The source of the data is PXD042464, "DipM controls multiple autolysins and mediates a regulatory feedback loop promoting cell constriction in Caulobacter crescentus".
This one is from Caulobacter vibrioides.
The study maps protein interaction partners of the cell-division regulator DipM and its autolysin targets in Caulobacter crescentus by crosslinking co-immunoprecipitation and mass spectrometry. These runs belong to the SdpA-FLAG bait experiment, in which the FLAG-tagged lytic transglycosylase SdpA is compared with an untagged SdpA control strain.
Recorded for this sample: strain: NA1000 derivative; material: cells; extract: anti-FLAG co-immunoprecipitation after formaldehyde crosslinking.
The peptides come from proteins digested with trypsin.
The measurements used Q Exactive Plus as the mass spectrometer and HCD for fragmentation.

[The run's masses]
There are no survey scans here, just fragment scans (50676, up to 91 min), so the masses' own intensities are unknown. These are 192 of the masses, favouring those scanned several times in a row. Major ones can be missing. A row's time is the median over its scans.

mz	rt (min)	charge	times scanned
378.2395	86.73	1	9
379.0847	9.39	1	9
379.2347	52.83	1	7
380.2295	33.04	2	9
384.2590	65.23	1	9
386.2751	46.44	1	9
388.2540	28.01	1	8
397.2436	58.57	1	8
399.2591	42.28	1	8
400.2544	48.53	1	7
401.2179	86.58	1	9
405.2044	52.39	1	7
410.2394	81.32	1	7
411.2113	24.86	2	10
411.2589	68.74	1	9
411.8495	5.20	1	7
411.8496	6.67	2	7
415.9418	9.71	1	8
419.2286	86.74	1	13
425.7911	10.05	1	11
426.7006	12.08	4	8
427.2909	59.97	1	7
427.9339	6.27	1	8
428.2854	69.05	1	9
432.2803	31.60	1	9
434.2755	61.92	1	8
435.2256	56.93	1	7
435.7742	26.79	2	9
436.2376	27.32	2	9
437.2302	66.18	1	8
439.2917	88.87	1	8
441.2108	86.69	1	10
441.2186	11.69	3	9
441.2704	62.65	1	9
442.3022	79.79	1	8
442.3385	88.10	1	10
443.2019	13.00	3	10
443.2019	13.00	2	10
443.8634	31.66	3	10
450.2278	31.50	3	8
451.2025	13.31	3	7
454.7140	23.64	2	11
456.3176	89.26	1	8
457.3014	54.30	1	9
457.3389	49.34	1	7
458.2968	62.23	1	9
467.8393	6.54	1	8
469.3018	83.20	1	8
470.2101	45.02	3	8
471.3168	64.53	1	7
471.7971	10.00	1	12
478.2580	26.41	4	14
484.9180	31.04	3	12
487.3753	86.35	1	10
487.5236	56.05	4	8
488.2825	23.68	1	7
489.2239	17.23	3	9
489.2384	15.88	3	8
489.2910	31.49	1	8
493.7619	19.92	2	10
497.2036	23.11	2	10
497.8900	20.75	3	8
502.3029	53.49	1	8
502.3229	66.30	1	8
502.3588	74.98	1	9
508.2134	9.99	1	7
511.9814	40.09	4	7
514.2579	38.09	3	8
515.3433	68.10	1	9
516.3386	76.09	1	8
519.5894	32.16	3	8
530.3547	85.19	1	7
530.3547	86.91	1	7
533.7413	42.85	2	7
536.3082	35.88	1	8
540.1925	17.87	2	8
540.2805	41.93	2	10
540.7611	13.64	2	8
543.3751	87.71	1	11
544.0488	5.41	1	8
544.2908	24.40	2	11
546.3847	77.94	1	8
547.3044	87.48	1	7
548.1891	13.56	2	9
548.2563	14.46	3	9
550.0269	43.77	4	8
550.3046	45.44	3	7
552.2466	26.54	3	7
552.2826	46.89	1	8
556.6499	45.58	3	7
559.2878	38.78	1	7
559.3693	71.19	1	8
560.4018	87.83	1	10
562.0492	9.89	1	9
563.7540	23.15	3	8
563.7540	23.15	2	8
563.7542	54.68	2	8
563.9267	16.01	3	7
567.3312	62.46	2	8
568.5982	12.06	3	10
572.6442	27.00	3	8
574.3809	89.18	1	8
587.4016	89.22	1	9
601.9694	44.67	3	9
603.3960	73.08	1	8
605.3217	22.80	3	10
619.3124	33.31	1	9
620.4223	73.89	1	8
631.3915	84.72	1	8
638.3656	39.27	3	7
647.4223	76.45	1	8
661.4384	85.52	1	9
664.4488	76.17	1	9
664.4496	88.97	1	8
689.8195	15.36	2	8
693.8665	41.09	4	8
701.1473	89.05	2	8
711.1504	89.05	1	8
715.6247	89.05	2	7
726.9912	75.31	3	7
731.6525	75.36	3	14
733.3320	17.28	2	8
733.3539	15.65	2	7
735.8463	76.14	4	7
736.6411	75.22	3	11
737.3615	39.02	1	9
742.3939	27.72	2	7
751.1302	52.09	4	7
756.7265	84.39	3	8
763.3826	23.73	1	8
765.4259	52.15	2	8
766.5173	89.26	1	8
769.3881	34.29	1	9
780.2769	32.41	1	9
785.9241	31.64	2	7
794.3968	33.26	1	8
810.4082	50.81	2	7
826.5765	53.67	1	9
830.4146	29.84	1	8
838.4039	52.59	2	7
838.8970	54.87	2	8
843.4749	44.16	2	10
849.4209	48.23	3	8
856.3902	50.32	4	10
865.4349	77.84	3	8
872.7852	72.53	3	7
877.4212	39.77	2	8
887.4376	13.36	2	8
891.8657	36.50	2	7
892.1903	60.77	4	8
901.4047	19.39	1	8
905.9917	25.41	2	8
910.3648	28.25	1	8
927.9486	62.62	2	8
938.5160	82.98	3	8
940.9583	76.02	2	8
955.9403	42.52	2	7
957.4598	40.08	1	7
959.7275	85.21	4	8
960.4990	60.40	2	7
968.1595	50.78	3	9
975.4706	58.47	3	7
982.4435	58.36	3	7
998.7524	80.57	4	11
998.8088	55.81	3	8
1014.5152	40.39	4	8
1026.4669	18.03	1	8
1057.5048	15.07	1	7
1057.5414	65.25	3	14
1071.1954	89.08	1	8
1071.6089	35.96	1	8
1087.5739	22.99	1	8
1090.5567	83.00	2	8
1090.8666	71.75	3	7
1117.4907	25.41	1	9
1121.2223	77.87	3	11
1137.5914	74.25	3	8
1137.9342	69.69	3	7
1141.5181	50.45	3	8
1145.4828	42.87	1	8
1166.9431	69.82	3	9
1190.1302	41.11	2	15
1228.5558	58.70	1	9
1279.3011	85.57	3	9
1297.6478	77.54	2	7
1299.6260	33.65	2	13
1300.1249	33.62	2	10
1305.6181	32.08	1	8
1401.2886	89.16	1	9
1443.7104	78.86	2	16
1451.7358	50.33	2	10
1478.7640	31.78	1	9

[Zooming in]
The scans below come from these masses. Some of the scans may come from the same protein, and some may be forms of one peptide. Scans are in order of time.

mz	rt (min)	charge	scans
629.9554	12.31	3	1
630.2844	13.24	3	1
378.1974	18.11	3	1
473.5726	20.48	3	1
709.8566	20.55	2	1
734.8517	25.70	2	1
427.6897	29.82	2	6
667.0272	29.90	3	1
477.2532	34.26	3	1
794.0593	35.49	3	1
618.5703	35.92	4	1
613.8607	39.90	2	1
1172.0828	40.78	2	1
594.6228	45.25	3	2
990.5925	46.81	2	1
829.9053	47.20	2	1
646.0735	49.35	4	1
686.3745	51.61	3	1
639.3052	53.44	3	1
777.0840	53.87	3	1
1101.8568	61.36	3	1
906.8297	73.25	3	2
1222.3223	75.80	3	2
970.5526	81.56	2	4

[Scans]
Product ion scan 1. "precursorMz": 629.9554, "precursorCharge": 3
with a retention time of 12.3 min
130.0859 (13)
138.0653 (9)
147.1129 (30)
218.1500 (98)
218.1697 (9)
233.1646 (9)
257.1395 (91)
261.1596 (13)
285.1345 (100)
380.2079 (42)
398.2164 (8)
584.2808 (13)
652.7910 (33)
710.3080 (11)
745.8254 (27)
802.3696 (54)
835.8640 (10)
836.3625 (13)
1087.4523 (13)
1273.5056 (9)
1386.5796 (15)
Best hit: HFLADGGTENGRDQGDAK - strong
Source protein: Glucan 1,4-beta-glucosidase (celD, A0A0H3C9L1)
Annotated peaks: 130.0859 -> y(1)-NH3, 147.1129 -> y(1), 218.1500 -> y(2), 233.1646 -> int(FL-CO), 257.1395 -> a(2), 261.1596 -> int(FL), 285.1345 -> b(2), 380.2079 -> b(3)-H2O, 398.2164 -> b(3), 584.2808 -> b(5), 652.7910 -> y(13)²⁺, 710.3080 -> y(14)²⁺, 745.8254 -> y(15)²⁺, 802.3696 -> y(16)²⁺, 835.8640 -> b(16)²⁺, 836.3625 -> b(16)²⁺+i

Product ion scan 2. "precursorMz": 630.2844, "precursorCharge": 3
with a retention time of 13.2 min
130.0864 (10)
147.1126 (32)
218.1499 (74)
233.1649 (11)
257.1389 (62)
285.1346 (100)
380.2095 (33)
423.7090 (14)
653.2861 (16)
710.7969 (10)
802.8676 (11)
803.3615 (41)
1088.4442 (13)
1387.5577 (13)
Relative to scan 1, this peptide measures about 0.99 Da heavier. Shared peaks include that scan's b(2), y(1) and y(2). Moved by the same mass, divided by the ion's charge: that scan's y(13)²⁺ to 653.2861, y(14)²⁺ to 710.7969, y(16)²⁺ to 802.8676.
Best hit: HFLADGGTEN[+0.9840]GRDQGDAK - moderate
Source protein: Glucan 1,4-beta-glucosidase (celD, A0A0H3C9L1), if the peptide is right
Annotated peaks: 130.0864 -> y(1)-NH3, 147.1126 -> y(1), 218.1499 -> y(2), 257.1389 -> a(2), 285.1346 -> b(2), 380.2095 -> b(3)-H2O, 423.7090 -> y(8)²⁺, 653.2861 -> y(13)²⁺, 710.7969 -> y(14)²⁺, 802.8676 -> y(16)²⁺

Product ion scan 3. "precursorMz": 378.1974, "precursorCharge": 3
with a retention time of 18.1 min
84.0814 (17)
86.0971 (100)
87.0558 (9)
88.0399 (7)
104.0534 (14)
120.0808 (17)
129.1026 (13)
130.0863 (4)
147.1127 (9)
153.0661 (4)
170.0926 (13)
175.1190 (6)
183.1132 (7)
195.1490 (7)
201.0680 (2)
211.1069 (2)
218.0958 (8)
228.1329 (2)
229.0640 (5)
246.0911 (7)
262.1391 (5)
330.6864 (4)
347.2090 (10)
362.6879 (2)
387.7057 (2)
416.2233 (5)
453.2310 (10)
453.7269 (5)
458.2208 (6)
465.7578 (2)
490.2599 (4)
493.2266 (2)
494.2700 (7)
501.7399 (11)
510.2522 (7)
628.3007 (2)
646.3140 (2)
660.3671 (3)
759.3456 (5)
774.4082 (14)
Best hit: LNMNLREDK - very strong
Source protein: M16 family peptidase (CCNA_02661, A0A0H3CB39)
Annotated peaks: 84.0814 -> Imm-K-NH3, 86.0971 -> Imm-L/I, 87.0558 -> Imm-N, 88.0399 -> Imm-D, 104.0534 -> Imm-M, 129.1026 -> y(1)-H2O, 130.0863 -> y(1)-NH3, 147.1127 -> y(1), 211.1069 -> b(2)-NH3, 218.0958 -> int(NM-CO), 228.1329 -> b(2), 246.0911 -> int(NM), 262.1391 -> y(2), 330.6864 -> y(5)²⁺, 387.7057 -> y(6)²⁺, 453.2310 -> y(7)²⁺, 501.7399 -> y(8)-NH3²⁺, 510.2522 -> y(8)²⁺, 660.3671 -> y(5), 774.4082 -> y(6)

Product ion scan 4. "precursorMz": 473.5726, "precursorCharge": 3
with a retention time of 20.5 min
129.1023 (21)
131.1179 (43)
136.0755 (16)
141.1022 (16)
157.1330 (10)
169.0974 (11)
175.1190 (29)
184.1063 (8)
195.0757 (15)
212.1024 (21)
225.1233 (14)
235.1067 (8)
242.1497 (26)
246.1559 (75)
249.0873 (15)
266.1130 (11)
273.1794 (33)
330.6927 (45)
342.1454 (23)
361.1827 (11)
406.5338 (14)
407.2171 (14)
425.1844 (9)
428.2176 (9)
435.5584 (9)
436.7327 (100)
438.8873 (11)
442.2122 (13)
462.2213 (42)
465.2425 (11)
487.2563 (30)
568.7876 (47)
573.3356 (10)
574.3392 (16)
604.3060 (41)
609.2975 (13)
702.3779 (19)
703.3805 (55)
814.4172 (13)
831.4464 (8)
Best hit: NPAYTPDDLTRR - very strong
Source protein: M16 family peptidase (CCNA_02661, A0A0H3CB39)
Annotated peaks: 136.0755 -> Imm-Y, 141.1022 -> int(PA-CO), 169.0974 -> int(PA), 175.1190 -> y(1), 184.1063 -> a(2), 195.0757 -> b(2)-NH3, 212.1024 -> b(2), 235.1067 -> int(AY), 266.1130 -> b(3)-NH3, 273.1794 -> y(4)²⁺, 330.6927 -> y(5)²⁺, 428.2176 -> y(7)-NH3²⁺, 435.5584 -> y(11)³⁺, 436.7327 -> y(7)²⁺, 487.2563 -> y(8)²⁺, 568.7876 -> y(9)²⁺, 604.3060 -> y(10)²⁺

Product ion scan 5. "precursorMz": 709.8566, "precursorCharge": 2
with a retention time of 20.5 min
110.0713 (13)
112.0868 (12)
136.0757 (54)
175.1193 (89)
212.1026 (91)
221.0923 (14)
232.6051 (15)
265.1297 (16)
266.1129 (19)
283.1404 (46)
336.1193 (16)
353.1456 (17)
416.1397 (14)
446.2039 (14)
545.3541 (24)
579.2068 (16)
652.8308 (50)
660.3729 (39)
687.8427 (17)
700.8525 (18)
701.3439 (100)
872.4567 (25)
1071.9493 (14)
Best hit: NPAYTPDDLTRR - very strong
Source protein: M16 family peptidase (CCNA_02661, A0A0H3CB39)
Annotated peaks: 112.0868 -> Imm-R-NH3, 136.0757 -> Imm-Y, 175.1193 -> y(1), 212.1026 -> b(2), 265.1297 -> b(3)-H2O, 266.1129 -> b(3)-NH3, 283.1404 -> b(3), 446.2039 -> b(4), 545.3541 -> y(4), 652.8308 -> y(11)²⁺, 660.3729 -> y(5), 700.8525 -> prec-H2O²⁺, 701.3439 -> prec-NH3²⁺, 872.4567 -> y(7)

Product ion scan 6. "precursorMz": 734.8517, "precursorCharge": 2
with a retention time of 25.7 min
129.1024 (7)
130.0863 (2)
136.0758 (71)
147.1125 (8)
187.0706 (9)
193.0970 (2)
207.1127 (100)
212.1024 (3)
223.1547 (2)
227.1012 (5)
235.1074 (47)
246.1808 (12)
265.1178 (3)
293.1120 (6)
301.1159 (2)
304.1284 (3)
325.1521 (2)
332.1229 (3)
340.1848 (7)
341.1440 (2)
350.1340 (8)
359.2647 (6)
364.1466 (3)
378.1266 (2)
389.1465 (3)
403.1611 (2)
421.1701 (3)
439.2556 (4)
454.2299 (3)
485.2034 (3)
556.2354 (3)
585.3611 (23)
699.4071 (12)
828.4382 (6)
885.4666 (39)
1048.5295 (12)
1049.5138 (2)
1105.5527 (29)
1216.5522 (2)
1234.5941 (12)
Best hit: AYEGYGENPEIVK - very strong
Source protein: Glucan 1,4-beta-glucosidase (celD, A0A0H3C9L1)
Annotated peaks: 129.1024 -> y(1)-H2O, 130.0863 -> y(1)-NH3, 136.0758 -> Imm-Y, 147.1125 -> y(1), 187.0706 -> int(EG), 207.1127 -> a(2), 212.1024 -> int(NP), 227.1012 -> int(PE), 235.1074 -> b(2), 246.1808 -> y(2), 265.1178 -> int(YE-CO), 293.1120 -> int(YE), 301.1159 -> int(GEN), 332.1229 -> int(YEG-H2O), 340.1848 -> int(PEI), 341.1440 -> int(ENP), 350.1340 -> int(YEG), 359.2647 -> y(3), 364.1466 -> b(3), 403.1611 -> b(4)-H2O, 421.1701 -> b(4), 439.2556 -> int(PEIV), 454.2299 -> int(NPEI), 585.3611 -> y(5), 699.4071 -> y(6), 828.4382 -> y(7), 885.4666 -> y(8), 1048.5295 -> y(9), 1105.5527 -> y(10), 1234.5941 -> y(11)

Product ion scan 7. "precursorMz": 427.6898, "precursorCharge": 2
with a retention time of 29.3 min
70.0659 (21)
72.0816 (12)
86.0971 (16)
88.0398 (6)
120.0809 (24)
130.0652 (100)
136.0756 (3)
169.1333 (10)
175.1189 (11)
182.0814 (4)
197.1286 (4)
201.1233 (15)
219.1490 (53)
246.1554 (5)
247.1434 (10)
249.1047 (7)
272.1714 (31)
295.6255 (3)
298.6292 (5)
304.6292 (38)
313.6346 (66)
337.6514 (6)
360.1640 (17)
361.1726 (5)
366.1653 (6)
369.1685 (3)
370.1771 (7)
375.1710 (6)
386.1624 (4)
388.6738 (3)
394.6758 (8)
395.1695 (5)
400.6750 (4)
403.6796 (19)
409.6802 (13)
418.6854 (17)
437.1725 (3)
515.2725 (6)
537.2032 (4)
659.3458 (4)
Best hit: no reliable match

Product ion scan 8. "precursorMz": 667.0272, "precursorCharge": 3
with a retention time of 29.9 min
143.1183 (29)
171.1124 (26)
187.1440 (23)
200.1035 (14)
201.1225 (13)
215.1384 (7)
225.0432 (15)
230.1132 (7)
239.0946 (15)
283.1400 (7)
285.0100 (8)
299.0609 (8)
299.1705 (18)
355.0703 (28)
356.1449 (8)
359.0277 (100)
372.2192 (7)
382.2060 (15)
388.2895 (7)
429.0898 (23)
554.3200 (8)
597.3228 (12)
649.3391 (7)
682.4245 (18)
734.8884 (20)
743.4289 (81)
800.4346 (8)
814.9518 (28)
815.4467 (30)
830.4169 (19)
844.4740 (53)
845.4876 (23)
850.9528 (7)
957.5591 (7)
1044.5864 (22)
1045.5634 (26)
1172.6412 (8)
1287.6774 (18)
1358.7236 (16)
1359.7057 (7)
Best hit: VAQTIQADGASITPEELKK - very strong
Source protein: Glucan 1,4-beta-glucosidase (celD, A0A0H3C9L1)
Annotated peaks: 143.1183 -> a(2), 171.1124 -> b(2), 187.1440 -> int(TI-CO), 200.1035 -> int(AQ), 201.1225 -> int(SI), 215.1384 -> int(TI), 230.1132 -> int(QT), 299.1705 -> b(3), 356.1449 -> int(PEE), 372.2192 -> y(6)²⁺, 382.2060 -> b(4)-H2O, 388.2895 -> y(3), 597.3228 -> int(PEELK), 734.8884 -> y(14)-H2O²⁺, 743.4289 -> y(6), 800.4346 -> y(15)²⁺, 844.4740 -> y(7), 850.9528 -> y(16)²⁺, 957.5591 -> y(8), 1044.5864 -> y(9), 1172.6412 -> y(11), 1287.6774 -> y(12), 1358.7236 -> y(13)

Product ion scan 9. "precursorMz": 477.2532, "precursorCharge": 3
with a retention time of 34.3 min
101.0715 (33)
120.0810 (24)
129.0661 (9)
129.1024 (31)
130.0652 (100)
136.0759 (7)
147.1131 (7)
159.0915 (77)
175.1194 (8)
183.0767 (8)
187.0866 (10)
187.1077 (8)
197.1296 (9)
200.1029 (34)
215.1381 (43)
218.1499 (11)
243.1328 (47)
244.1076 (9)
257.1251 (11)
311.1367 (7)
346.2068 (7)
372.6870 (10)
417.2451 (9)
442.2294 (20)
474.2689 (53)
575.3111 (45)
Best hit: LEAQLGGWTGAQAK - very strong
Source protein: M16 family peptidase (CCNA_02661, A0A0H3CB39)
Annotated peaks: 101.0715 -> Imm-Q, 129.0661 -> int(GA), 129.1024 -> y(1)-H2O, 147.1131 -> y(1), 159.0915 -> Imm-W, 200.1029 -> int(AQ), 215.1381 -> a(2), 218.1499 -> y(2), 243.1328 -> b(2), 244.1076 -> int(GW), 257.1251 -> int(GAQ), 346.2068 -> y(3), 372.6870 -> y(7)-NH3²⁺, 417.2451 -> y(4), 442.2294 -> b(4), 474.2689 -> y(5), 575.3111 -> y(6)

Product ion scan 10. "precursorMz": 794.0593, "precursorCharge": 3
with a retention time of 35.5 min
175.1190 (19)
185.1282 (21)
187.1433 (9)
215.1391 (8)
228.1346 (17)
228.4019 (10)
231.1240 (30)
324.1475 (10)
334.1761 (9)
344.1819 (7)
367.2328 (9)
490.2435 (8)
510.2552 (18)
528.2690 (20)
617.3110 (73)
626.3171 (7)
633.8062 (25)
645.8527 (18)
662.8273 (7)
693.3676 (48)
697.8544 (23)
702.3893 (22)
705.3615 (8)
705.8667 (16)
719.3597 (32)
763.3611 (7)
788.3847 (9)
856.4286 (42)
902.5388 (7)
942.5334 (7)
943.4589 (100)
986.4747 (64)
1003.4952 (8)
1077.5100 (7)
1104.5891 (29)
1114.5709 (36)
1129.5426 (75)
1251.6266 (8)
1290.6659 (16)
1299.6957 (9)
Best hit: LNMNLREDKHWSYGAGSFVR - strong
Source protein: M16 family peptidase (CCNA_02661, A0A0H3CB39)
Annotated peaks: 175.1190 -> y(1), 228.1346 -> b(2), 324.1475 -> int(HW), 334.1761 -> int(SFV), 617.3110 -> b(10)-H2O²⁺, 626.3171 -> b(10)²⁺, 633.8062 -> y(11)²⁺, 693.3676 -> y(7), 697.8544 -> y(12)²⁺, 719.3597 -> b(11)²⁺, 788.3847 -> prec-NH3³⁺, 856.4286 -> y(8), 943.4589 -> y(9), 986.4747 -> b(8), 1114.5709 -> b(9), 1129.5426 -> y(10), 1251.6266 -> b(10)

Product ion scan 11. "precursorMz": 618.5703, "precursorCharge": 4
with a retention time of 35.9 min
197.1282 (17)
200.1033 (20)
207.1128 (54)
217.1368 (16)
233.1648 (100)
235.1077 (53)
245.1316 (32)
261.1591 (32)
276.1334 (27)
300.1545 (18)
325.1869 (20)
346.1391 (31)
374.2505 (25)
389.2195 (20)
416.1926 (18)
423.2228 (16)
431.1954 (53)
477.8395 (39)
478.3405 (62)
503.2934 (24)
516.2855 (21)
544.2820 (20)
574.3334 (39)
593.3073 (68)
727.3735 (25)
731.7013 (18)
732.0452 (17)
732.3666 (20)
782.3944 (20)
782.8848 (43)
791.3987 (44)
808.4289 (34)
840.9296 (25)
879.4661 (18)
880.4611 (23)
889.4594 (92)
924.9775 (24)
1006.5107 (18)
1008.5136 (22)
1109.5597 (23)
Best hit: LFQAYAPVQTDKTAESFAEARK - very strong
Source protein: M16 family peptidase (CCNA_02661, A0A0H3CB39)
Annotated peaks: 197.1282 -> int(PV), 200.1033 -> int(QA), 207.1128 -> int(AY-CO), 233.1648 -> a(2), 235.1077 -> int(AY), 261.1591 -> b(2), 276.1334 -> int(FQ), 325.1869 -> int(PVQ), 374.2505 -> y(3), 389.2195 -> b(3), 503.2934 -> y(4), 574.3334 -> y(5), 593.3073 -> y(16)³⁺, 727.3735 -> y(13)²⁺, 782.3944 -> y(14)-H2O²⁺, 782.8848 -> y(14)-NH3²⁺, 791.3987 -> b(7), 808.4289 -> y(7), 840.9296 -> y(15)²⁺, 880.4611 -> y(16)-H2O²⁺, 889.4594 -> y(16)²⁺, 924.9775 -> y(17)²⁺, 1006.5107 -> y(18)²⁺, 1008.5136 -> y(9), 1109.5597 -> y(10)

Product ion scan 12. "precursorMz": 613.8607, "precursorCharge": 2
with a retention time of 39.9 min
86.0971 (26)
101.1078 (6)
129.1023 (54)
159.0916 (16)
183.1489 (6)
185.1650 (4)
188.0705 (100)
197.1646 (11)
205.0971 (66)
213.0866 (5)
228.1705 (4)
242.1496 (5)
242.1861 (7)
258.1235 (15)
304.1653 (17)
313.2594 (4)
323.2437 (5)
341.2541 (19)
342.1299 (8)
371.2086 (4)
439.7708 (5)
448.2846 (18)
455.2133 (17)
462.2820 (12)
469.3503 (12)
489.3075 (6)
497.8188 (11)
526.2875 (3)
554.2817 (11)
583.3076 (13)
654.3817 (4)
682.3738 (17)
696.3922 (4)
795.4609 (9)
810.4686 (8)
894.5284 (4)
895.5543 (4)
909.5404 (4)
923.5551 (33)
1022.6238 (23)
Best hit: KVIKPDELVW - very strong
Source protein: M16 family peptidase (CCNA_02661, A0A0H3CB39)
Annotated peaks: 86.0971 -> Imm-L/I, 101.1078 -> a(1), 159.0916 -> Imm-W, 205.0971 -> y(1), 213.0866 -> int(PD), 228.1705 -> b(2), 242.1861 -> int(IK), 304.1653 -> y(2), 313.2594 -> a(3), 323.2437 -> b(3)-H2O, 341.2541 -> b(3), 342.1299 -> int(PDE), 455.2133 -> int(PDEL), 462.2820 -> b(8)²⁺, 469.3503 -> b(4), 554.2817 -> int(PDELV), 810.4686 -> b(7), 895.5543 -> a(8), 923.5551 -> b(8), 1022.6238 -> b(9)

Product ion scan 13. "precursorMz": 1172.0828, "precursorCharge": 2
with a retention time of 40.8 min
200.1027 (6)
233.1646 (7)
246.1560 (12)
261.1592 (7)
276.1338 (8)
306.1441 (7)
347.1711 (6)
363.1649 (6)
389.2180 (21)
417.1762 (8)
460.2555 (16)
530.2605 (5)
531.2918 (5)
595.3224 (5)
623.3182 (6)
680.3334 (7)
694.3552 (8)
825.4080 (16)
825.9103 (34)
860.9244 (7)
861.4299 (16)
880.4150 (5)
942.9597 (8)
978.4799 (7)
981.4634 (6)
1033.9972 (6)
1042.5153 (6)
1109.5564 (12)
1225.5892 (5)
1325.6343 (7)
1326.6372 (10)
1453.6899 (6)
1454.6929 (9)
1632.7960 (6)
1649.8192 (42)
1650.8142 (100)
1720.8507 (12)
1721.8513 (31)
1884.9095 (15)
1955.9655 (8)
Against scan 11, this peptide measures about 128.10 Da lighter. Recurring here: that scan's b(2) and b(3). Shifted by that mass, divided by the ion's charge: that scan's y(3) to 246.1560 (y(2) here), y(7) to 680.3334 (y(6) here), y(9) to 880.4150 (y(8) here), y(10) to 981.4634 (y(9) here), y(16)²⁺ to 825.4080 (y(15)²⁺ here).
Best hit: LFQAYAPVQTDKTAESFAEAR - very strong
Source protein: M16 family peptidase (CCNA_02661, A0A0H3CB39)
Annotated peaks: 233.1646 -> a(2), 246.1560 -> y(2), 261.1592 -> b(2), 306.1441 -> int(AYA), 347.1711 -> int(FQA), 363.1649 -> int(QAY), 389.2180 -> b(3), 460.2555 -> b(4), 595.3224 -> a(5), 623.3182 -> b(5), 680.3334 -> y(6), 694.3552 -> b(6), 825.4080 -> y(15)²⁺, 860.9244 -> y(16)²⁺, 880.4150 -> y(8), 981.4634 -> y(9), 1109.5564 -> y(10), 1325.6343 -> y(12), 1326.6372 -> y(12)+i, 1453.6899 -> y(13), 1454.6929 -> y(13)+i, 1632.7960 -> y(15)-NH3, 1649.8192 -> y(15), 1720.8507 -> y(16)

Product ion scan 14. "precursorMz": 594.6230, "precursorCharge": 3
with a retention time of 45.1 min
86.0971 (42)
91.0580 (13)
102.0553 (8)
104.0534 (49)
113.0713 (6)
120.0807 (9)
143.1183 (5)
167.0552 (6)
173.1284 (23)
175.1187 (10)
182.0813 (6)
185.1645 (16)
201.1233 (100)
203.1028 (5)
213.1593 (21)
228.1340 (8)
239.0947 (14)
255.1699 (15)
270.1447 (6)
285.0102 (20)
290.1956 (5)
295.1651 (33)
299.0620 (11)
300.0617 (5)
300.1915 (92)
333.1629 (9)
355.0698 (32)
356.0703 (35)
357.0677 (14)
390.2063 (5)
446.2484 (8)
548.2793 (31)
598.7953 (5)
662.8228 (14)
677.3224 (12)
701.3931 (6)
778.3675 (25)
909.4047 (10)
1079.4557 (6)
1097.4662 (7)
Best hit: AGVSSLAVGMMTEGTTNR - strong
Source protein: M16 family peptidase (CCNA_02661, A0A0H3CB39)
Annotated peaks: 86.0971 -> Imm-L/I, 102.0553 -> Imm-E, 104.0534 -> Imm-M, 175.1187 -> y(1), 228.1340 -> b(3), 390.2063 -> y(3), 548.2793 -> y(5), 677.3224 -> y(6), 778.3675 -> y(7), 909.4047 -> y(8), 1079.4557 -> y(10)-H2O, 1097.4662 -> y(10)

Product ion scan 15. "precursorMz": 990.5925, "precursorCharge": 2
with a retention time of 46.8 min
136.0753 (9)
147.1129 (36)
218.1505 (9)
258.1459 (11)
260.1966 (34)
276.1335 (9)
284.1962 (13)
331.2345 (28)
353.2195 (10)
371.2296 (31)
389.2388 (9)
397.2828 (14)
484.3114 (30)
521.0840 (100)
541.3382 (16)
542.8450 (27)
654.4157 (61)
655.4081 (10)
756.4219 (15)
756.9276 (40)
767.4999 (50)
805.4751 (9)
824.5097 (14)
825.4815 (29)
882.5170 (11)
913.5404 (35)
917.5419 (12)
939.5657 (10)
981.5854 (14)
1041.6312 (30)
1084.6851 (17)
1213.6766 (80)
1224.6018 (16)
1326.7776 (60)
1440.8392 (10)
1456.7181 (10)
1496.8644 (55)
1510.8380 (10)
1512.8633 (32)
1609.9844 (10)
Best hit: KELLGIIGDKPITAAELAK - very strong
Source protein: M16 family peptidase (CCNA_02661, A0A0H3CB39)
Annotated peaks: 147.1129 -> y(1), 218.1505 -> y(2), 258.1459 -> b(2), 284.1962 -> int(LLG), 331.2345 -> y(3), 353.2195 -> b(3)-H2O, 371.2296 -> b(3), 397.2828 -> int(LLGI), 484.3114 -> b(4), 541.3382 -> b(5), 654.4157 -> b(6), 767.4999 -> b(7), 805.4751 -> y(16)²⁺, 824.5097 -> b(8), 825.4815 -> b(16)²⁺, 913.5404 -> y(9), 917.5419 -> b(18)²⁺, 939.5657 -> b(9), 981.5854 -> prec-H2O²⁺, 1041.6312 -> y(10), 1213.6766 -> y(12), 1326.7776 -> y(13), 1496.8644 -> y(15), 1609.9844 -> y(16)

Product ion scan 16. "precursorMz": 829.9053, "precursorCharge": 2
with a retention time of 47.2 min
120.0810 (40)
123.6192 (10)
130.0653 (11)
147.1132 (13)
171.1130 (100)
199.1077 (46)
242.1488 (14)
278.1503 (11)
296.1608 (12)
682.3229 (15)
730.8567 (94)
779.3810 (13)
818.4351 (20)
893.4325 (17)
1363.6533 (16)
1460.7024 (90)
Best hit: TPPPWMMNASGAASLK - strong
Source protein: Glucan 1,4-beta-glucosidase (celD, A0A0H3C9L1)
Annotated peaks: 147.1132 -> y(1), 171.1130 -> a(2), 199.1077 -> b(2), 278.1503 -> b(3)-H2O, 296.1608 -> b(3), 682.3229 -> y(13)²⁺, 730.8567 -> y(14)²⁺, 779.3810 -> y(15)²⁺, 818.4351 -> y(9), 1363.6533 -> y(13), 1460.7024 -> y(14)

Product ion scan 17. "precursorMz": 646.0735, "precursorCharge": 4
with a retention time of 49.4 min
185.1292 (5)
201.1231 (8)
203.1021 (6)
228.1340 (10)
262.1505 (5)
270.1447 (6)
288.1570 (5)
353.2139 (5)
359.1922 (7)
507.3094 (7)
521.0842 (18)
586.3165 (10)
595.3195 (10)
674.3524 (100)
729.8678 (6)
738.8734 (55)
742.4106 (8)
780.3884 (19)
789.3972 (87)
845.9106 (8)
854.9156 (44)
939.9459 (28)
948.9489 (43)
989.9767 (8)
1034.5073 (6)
Best hit: AGVSSLAVGMMTEGTTNRDNLTLSR - strong
Source protein: M16 family peptidase (CCNA_02661, A0A0H3CB39)
Annotated peaks: 185.1292 -> int(LA), 201.1231 -> int(SL), 203.1021 -> int(TT), 228.1340 -> b(3), 262.1505 -> y(2), 270.1447 -> int(SSL-H2O), 288.1570 -> int(SSL), 359.1922 -> int(SSLA), 586.3165 -> b(7), 595.3195 -> y(10)²⁺, 674.3524 -> y(12)²⁺, 729.8678 -> y(13)-H2O²⁺, 738.8734 -> y(13)²⁺, 742.4106 -> b(9), 780.3884 -> y(14)-H2O²⁺, 789.3972 -> y(14)²⁺, 845.9106 -> y(15)-H2O²⁺, 854.9156 -> y(15)²⁺, 939.9459 -> b(19)²⁺, 948.9489 -> y(17)²⁺, 989.9767 -> y(18)-NH3²⁺

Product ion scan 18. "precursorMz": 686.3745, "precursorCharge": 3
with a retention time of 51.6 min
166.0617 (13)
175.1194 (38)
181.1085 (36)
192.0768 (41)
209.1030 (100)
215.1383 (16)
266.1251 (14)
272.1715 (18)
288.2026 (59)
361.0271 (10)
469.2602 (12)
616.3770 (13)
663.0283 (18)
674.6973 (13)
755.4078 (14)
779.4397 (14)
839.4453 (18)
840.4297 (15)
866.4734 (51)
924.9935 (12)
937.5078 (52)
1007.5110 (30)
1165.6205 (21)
Best hit: AHGGLITLEDLASYKAEIR - very strong
Source protein: Glutathione hydrolase proenzyme (CCNA_01035, A0A0H3C5B7)
Annotated peaks: 175.1194 -> y(1), 181.1085 -> a(2), 209.1030 -> b(2), 215.1383 -> int(IT), 266.1251 -> b(3), 288.2026 -> y(2), 469.2602 -> y(8)²⁺, 616.3770 -> y(5), 779.4397 -> y(6), 866.4734 -> y(7), 937.5078 -> y(8), 1007.5110 -> b(10), 1165.6205 -> y(10)

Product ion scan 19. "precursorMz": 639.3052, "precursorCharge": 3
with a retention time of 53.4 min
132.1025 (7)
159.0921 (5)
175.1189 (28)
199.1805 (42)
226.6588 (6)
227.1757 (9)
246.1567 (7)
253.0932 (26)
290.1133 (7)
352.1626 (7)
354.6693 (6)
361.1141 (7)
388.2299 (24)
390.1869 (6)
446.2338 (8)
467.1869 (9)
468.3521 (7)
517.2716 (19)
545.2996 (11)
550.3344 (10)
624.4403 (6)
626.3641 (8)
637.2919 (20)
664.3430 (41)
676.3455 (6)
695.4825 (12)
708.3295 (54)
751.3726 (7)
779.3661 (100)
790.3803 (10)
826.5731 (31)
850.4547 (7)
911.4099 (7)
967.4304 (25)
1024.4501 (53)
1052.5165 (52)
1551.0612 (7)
Best hit: DHVDLGAALGGMDFEAAAR - very strong
Source protein: Serine--tRNA ligase (serS, B8GX53)
Annotated peaks: 175.1189 -> y(1), 246.1567 -> y(2), 253.0932 -> b(2), 352.1626 -> b(3), 354.6693 -> b(7)²⁺, 388.2299 -> y(4), 390.1869 -> b(8)²⁺, 467.1869 -> b(4), 517.2716 -> y(5), 637.2919 -> b(6), 664.3430 -> y(6), 708.3295 -> b(7), 751.3726 -> a(8), 779.3661 -> b(8), 967.4304 -> y(9), 1024.4501 -> y(10)

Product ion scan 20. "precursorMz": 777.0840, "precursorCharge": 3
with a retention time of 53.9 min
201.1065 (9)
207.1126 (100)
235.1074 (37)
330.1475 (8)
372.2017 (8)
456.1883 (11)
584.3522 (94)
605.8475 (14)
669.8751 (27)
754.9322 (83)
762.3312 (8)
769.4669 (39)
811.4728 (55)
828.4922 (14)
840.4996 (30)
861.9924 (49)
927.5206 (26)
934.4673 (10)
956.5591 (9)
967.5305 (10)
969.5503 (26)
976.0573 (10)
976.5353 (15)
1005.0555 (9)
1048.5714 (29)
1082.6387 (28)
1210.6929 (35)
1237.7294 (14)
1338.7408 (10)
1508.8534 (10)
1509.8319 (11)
Best hit: AYSGPMTLGLQGALEAGKPLAAGR - very strong
Source protein: Glucan 1,4-beta-glucosidase (celD, A0A0H3C9L1)
Annotated peaks: 207.1126 -> a(2), 235.1074 -> b(2), 330.1475 -> int(PMT), 584.3522 -> y(6), 605.8475 -> y(13)²⁺, 669.8751 -> y(14)²⁺, 754.9322 -> y(16)²⁺, 769.4669 -> y(8), 811.4728 -> y(17)²⁺, 840.4996 -> y(9), 861.9924 -> y(18)²⁺, 927.5206 -> y(19)²⁺, 967.5305 -> y(20)-NH3²⁺, 969.5503 -> y(10), 976.0573 -> y(20)²⁺, 1082.6387 -> y(11), 1210.6929 -> y(13), 1338.7408 -> y(14), 1508.8534 -> y(16)

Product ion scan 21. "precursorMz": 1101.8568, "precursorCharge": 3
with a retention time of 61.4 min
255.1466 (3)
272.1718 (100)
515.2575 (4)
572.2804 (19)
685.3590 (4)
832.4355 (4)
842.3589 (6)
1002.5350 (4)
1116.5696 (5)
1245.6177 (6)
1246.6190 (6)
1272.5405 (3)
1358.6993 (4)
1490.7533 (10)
Best hit: AMGHPITSDETMGSAQSIMIENGLFLGGADPR - strong
Source protein: Glutathione hydrolase proenzyme (CCNA_01035, A0A0H3C5B7)
Annotated peaks: 255.1466 -> y(2)-NH3, 272.1718 -> y(2), 515.2575 -> y(5), 572.2804 -> y(6), 685.3590 -> y(7), 832.4355 -> y(8), 842.3589 -> b(17)-H2O²⁺, 1002.5350 -> y(10), 1116.5696 -> y(11), 1245.6177 -> y(12), 1246.6190 -> y(12)+i, 1358.6993 -> y(13)

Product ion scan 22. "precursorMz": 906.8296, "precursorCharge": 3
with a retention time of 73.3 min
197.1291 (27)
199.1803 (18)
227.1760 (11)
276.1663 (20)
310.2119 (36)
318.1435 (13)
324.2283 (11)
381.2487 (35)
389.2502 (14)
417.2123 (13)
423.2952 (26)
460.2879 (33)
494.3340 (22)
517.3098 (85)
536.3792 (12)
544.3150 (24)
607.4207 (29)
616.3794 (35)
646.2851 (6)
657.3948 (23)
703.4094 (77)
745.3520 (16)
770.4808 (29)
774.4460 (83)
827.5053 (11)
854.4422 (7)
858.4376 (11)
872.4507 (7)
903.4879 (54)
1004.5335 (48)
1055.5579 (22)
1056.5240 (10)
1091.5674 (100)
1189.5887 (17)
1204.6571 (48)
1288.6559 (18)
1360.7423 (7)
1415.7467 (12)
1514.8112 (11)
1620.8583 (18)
Best hit: ILPVLAYGPSSPYGVLSTEASVGAITR - very strong
Source protein: M16 family peptidase (CCNA_02661, A0A0H3CB39)
Annotated peaks: 197.1291 -> int(PV), 199.1803 -> a(2), 227.1760 -> b(2), 276.1663 -> y(2), 310.2119 -> int(LPV), 318.1435 -> int(YGP), 324.2283 -> b(3), 381.2487 -> int(PVLA), 389.2502 -> y(3), 417.2123 -> int(PYGV), 423.2952 -> b(4), 460.2879 -> y(4), 517.3098 -> y(5), 536.3792 -> b(5), 544.3150 -> int(PVLAY), 607.4207 -> b(6), 616.3794 -> y(6), 703.4094 -> y(7), 770.4808 -> b(7), 774.4460 -> y(8), 827.5053 -> b(8), 854.4422 -> y(17)²⁺, 903.4879 -> y(9), 1004.5335 -> y(10), 1056.5240 -> y(21)²⁺, 1091.5674 -> y(11), 1204.6571 -> y(12), 1360.7423 -> y(14), 1415.7467 -> b(14), 1514.8112 -> b(15), 1620.8583 -> y(16)

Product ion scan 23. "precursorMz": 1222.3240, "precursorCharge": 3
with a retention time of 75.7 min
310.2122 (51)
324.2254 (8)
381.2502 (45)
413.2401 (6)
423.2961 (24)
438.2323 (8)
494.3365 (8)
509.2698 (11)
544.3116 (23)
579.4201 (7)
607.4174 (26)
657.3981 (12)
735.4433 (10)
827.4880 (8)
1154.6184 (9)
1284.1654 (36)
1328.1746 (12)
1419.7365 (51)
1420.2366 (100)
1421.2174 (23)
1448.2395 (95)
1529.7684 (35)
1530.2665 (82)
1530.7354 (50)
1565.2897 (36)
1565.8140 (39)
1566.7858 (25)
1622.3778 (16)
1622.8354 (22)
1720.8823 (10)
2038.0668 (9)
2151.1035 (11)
Compared with scan 22, this peptide measures about 946.48 Da heavier. Shared peaks include that scan's b(3), b(4), b(6) and b(8). Shifted by that mass, divided by the ion's charge: that scan's y(11) to 2038.0668 (y(19) here), y(12) to 2151.1035 (y(20) here), y(21)²⁺ to 1529.7684 (y(29)²⁺ here).
Best hit: ILPVLAYGPSSPYGVLSTEASVGAITRDDLIAYQK - strong
Source protein: M16 family peptidase (CCNA_02661, A0A0H3CB39)
Annotated peaks: 310.2122 -> int(LPV), 324.2254 -> b(3), 381.2502 -> int(PVLA), 413.2401 -> int(DLIA), 423.2961 -> b(4), 438.2323 -> y(3), 509.2698 -> y(4), 544.3116 -> int(PVLAY), 579.4201 -> a(6), 607.4174 -> b(6), 735.4433 -> y(6), 827.4880 -> b(8), 1284.1654 -> y(24)²⁺, 1419.7365 -> y(27)²⁺, 1420.2366 -> y(27)²⁺+i, 1448.2395 -> y(28)²⁺, 1529.7684 -> y(29)²⁺, 1530.2665 -> y(29)²⁺+i, 1565.2897 -> y(30)²⁺, 2038.0668 -> y(19), 2151.1035 -> y(20)

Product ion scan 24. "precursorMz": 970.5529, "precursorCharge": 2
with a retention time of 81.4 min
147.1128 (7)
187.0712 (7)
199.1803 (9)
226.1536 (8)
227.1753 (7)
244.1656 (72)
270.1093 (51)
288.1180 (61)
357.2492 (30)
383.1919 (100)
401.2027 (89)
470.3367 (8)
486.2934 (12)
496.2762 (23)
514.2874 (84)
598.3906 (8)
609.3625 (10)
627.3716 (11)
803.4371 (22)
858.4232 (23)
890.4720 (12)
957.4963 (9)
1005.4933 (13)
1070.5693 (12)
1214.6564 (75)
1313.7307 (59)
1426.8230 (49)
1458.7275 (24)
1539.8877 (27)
Best hit: DATLIIVGDTTLEQILPK - very strong
Source protein: M16 family peptidase (CCNA_02661, A0A0H3CB39)
Annotated peaks: 147.1128 -> y(1), 187.0712 -> b(2), 199.1803 -> int(LI-CO), 226.1536 -> y(2)-H2O, 227.1753 -> int(LI), 244.1656 -> y(2), 270.1093 -> b(3)-H2O, 288.1180 -> b(3), 357.2492 -> y(3), 383.1919 -> b(4)-H2O, 401.2027 -> b(4), 470.3367 -> y(4), 486.2934 -> a(5), 496.2762 -> b(5)-H2O, 514.2874 -> b(5), 598.3906 -> y(5), 609.3625 -> b(6)-H2O, 627.3716 -> b(6), 1214.6564 -> y(11), 1313.7307 -> y(12), 1426.8230 -> y(13), 1539.8877 -> y(14)
Likely co-fragmented peptide: ANSASANDLYNNLTPDLQDSPGVVFER [z=3] - 803.4371 -> y(7), 890.4720 -> y(8), 1005.4933 -> y(9), 1458.7275 -> y(13)

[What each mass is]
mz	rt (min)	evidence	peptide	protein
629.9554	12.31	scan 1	HFLADGGTENGRDQGDAK	celD
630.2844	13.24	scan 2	HFLADGGTEN[+0.9840]GRDQGDAK (uncertain)	celD, if the peptide is right
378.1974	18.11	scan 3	LNMNLREDK	M16 family peptidase (A0A0H3CB39)
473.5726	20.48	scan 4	NPAYTPDDLTRR	M16 family peptidase (A0A0H3CB39)
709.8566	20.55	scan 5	NPAYTPDDLTRR	M16 family peptidase (A0A0H3CB39)
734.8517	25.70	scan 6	AYEGYGENPEIVK	celD
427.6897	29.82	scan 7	unlabelled	-
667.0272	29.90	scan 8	VAQTIQADGASITPEELKK	celD
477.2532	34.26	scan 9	LEAQLGGWTGAQAK	M16 family peptidase (A0A0H3CB39)
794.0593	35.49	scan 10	LNMNLREDKHWSYGAGSFVR	M16 family peptidase (A0A0H3CB39)
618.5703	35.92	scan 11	LFQAYAPVQTDKTAESFAEARK	M16 family peptidase (A0A0H3CB39)
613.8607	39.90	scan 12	KVIKPDELVW	M16 family peptidase (A0A0H3CB39)
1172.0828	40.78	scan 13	LFQAYAPVQTDKTAESFAEAR	M16 family peptidase (A0A0H3CB39)
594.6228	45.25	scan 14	AGVSSLAVGMMTEGTTNR	M16 family peptidase (A0A0H3CB39)
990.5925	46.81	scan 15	KELLGIIGDKPITAAELAK	M16 family peptidase (A0A0H3CB39)
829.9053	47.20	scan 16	TPPPWMMNASGAASLK	celD
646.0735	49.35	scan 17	AGVSSLAVGMMTEGTTNRDNLTLSR	M16 family peptidase (A0A0H3CB39)
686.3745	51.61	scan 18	AHGGLITLEDLASYKAEIR	Glutathione hydrolase proenzyme (A0A0H3C5B7)
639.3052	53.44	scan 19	DHVDLGAALGGMDFEAAAR	serS
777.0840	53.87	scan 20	AYSGPMTLGLQGALEAGKPLAAGR	celD
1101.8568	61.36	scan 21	AMGHPITSDETMGSAQSIMIENGLFLGGADPR	Glutathione hydrolase proenzyme (A0A0H3C5B7)
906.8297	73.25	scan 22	ILPVLAYGPSSPYGVLSTEASVGAITR	M16 family peptidase (A0A0H3CB39)
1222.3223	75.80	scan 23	ILPVLAYGPSSPYGVLSTEASVGAITRDDLIAYQK	M16 family peptidase (A0A0H3CB39)
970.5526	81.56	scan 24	DATLIIVGDTTLEQILPK	M16 family peptidase (A0A0H3CB39)

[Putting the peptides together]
- Scans 1, 6, 8, 16 and 20: 5 peptides of Glucan 1,4-beta-glucosidase (celD, A0A0H3C9L1). These scans cover residues 70-88, 205-241, 248-265 and 670-685 of its 821 residues. Scan 2 may belong here too.
- Scans 3, 4, 5, 9, 10, 11, 12, 13, 14, 15, 17, 22, 23 and 24: 13 peptides of M16 family peptidase (CCNA_02661, A0A0H3CB39). These scans cover residues 543-567, 609-620, 642-676, 683-714, 773-792, 799-838 and 895-904 of its 935 residues.
- Scans 18 and 21: 2 peptides of Glutathione hydrolase proenzyme (CCNA_01035, A0A0H3C5B7). These scans cover residues 309-327 and 590-621 of its 630 residues.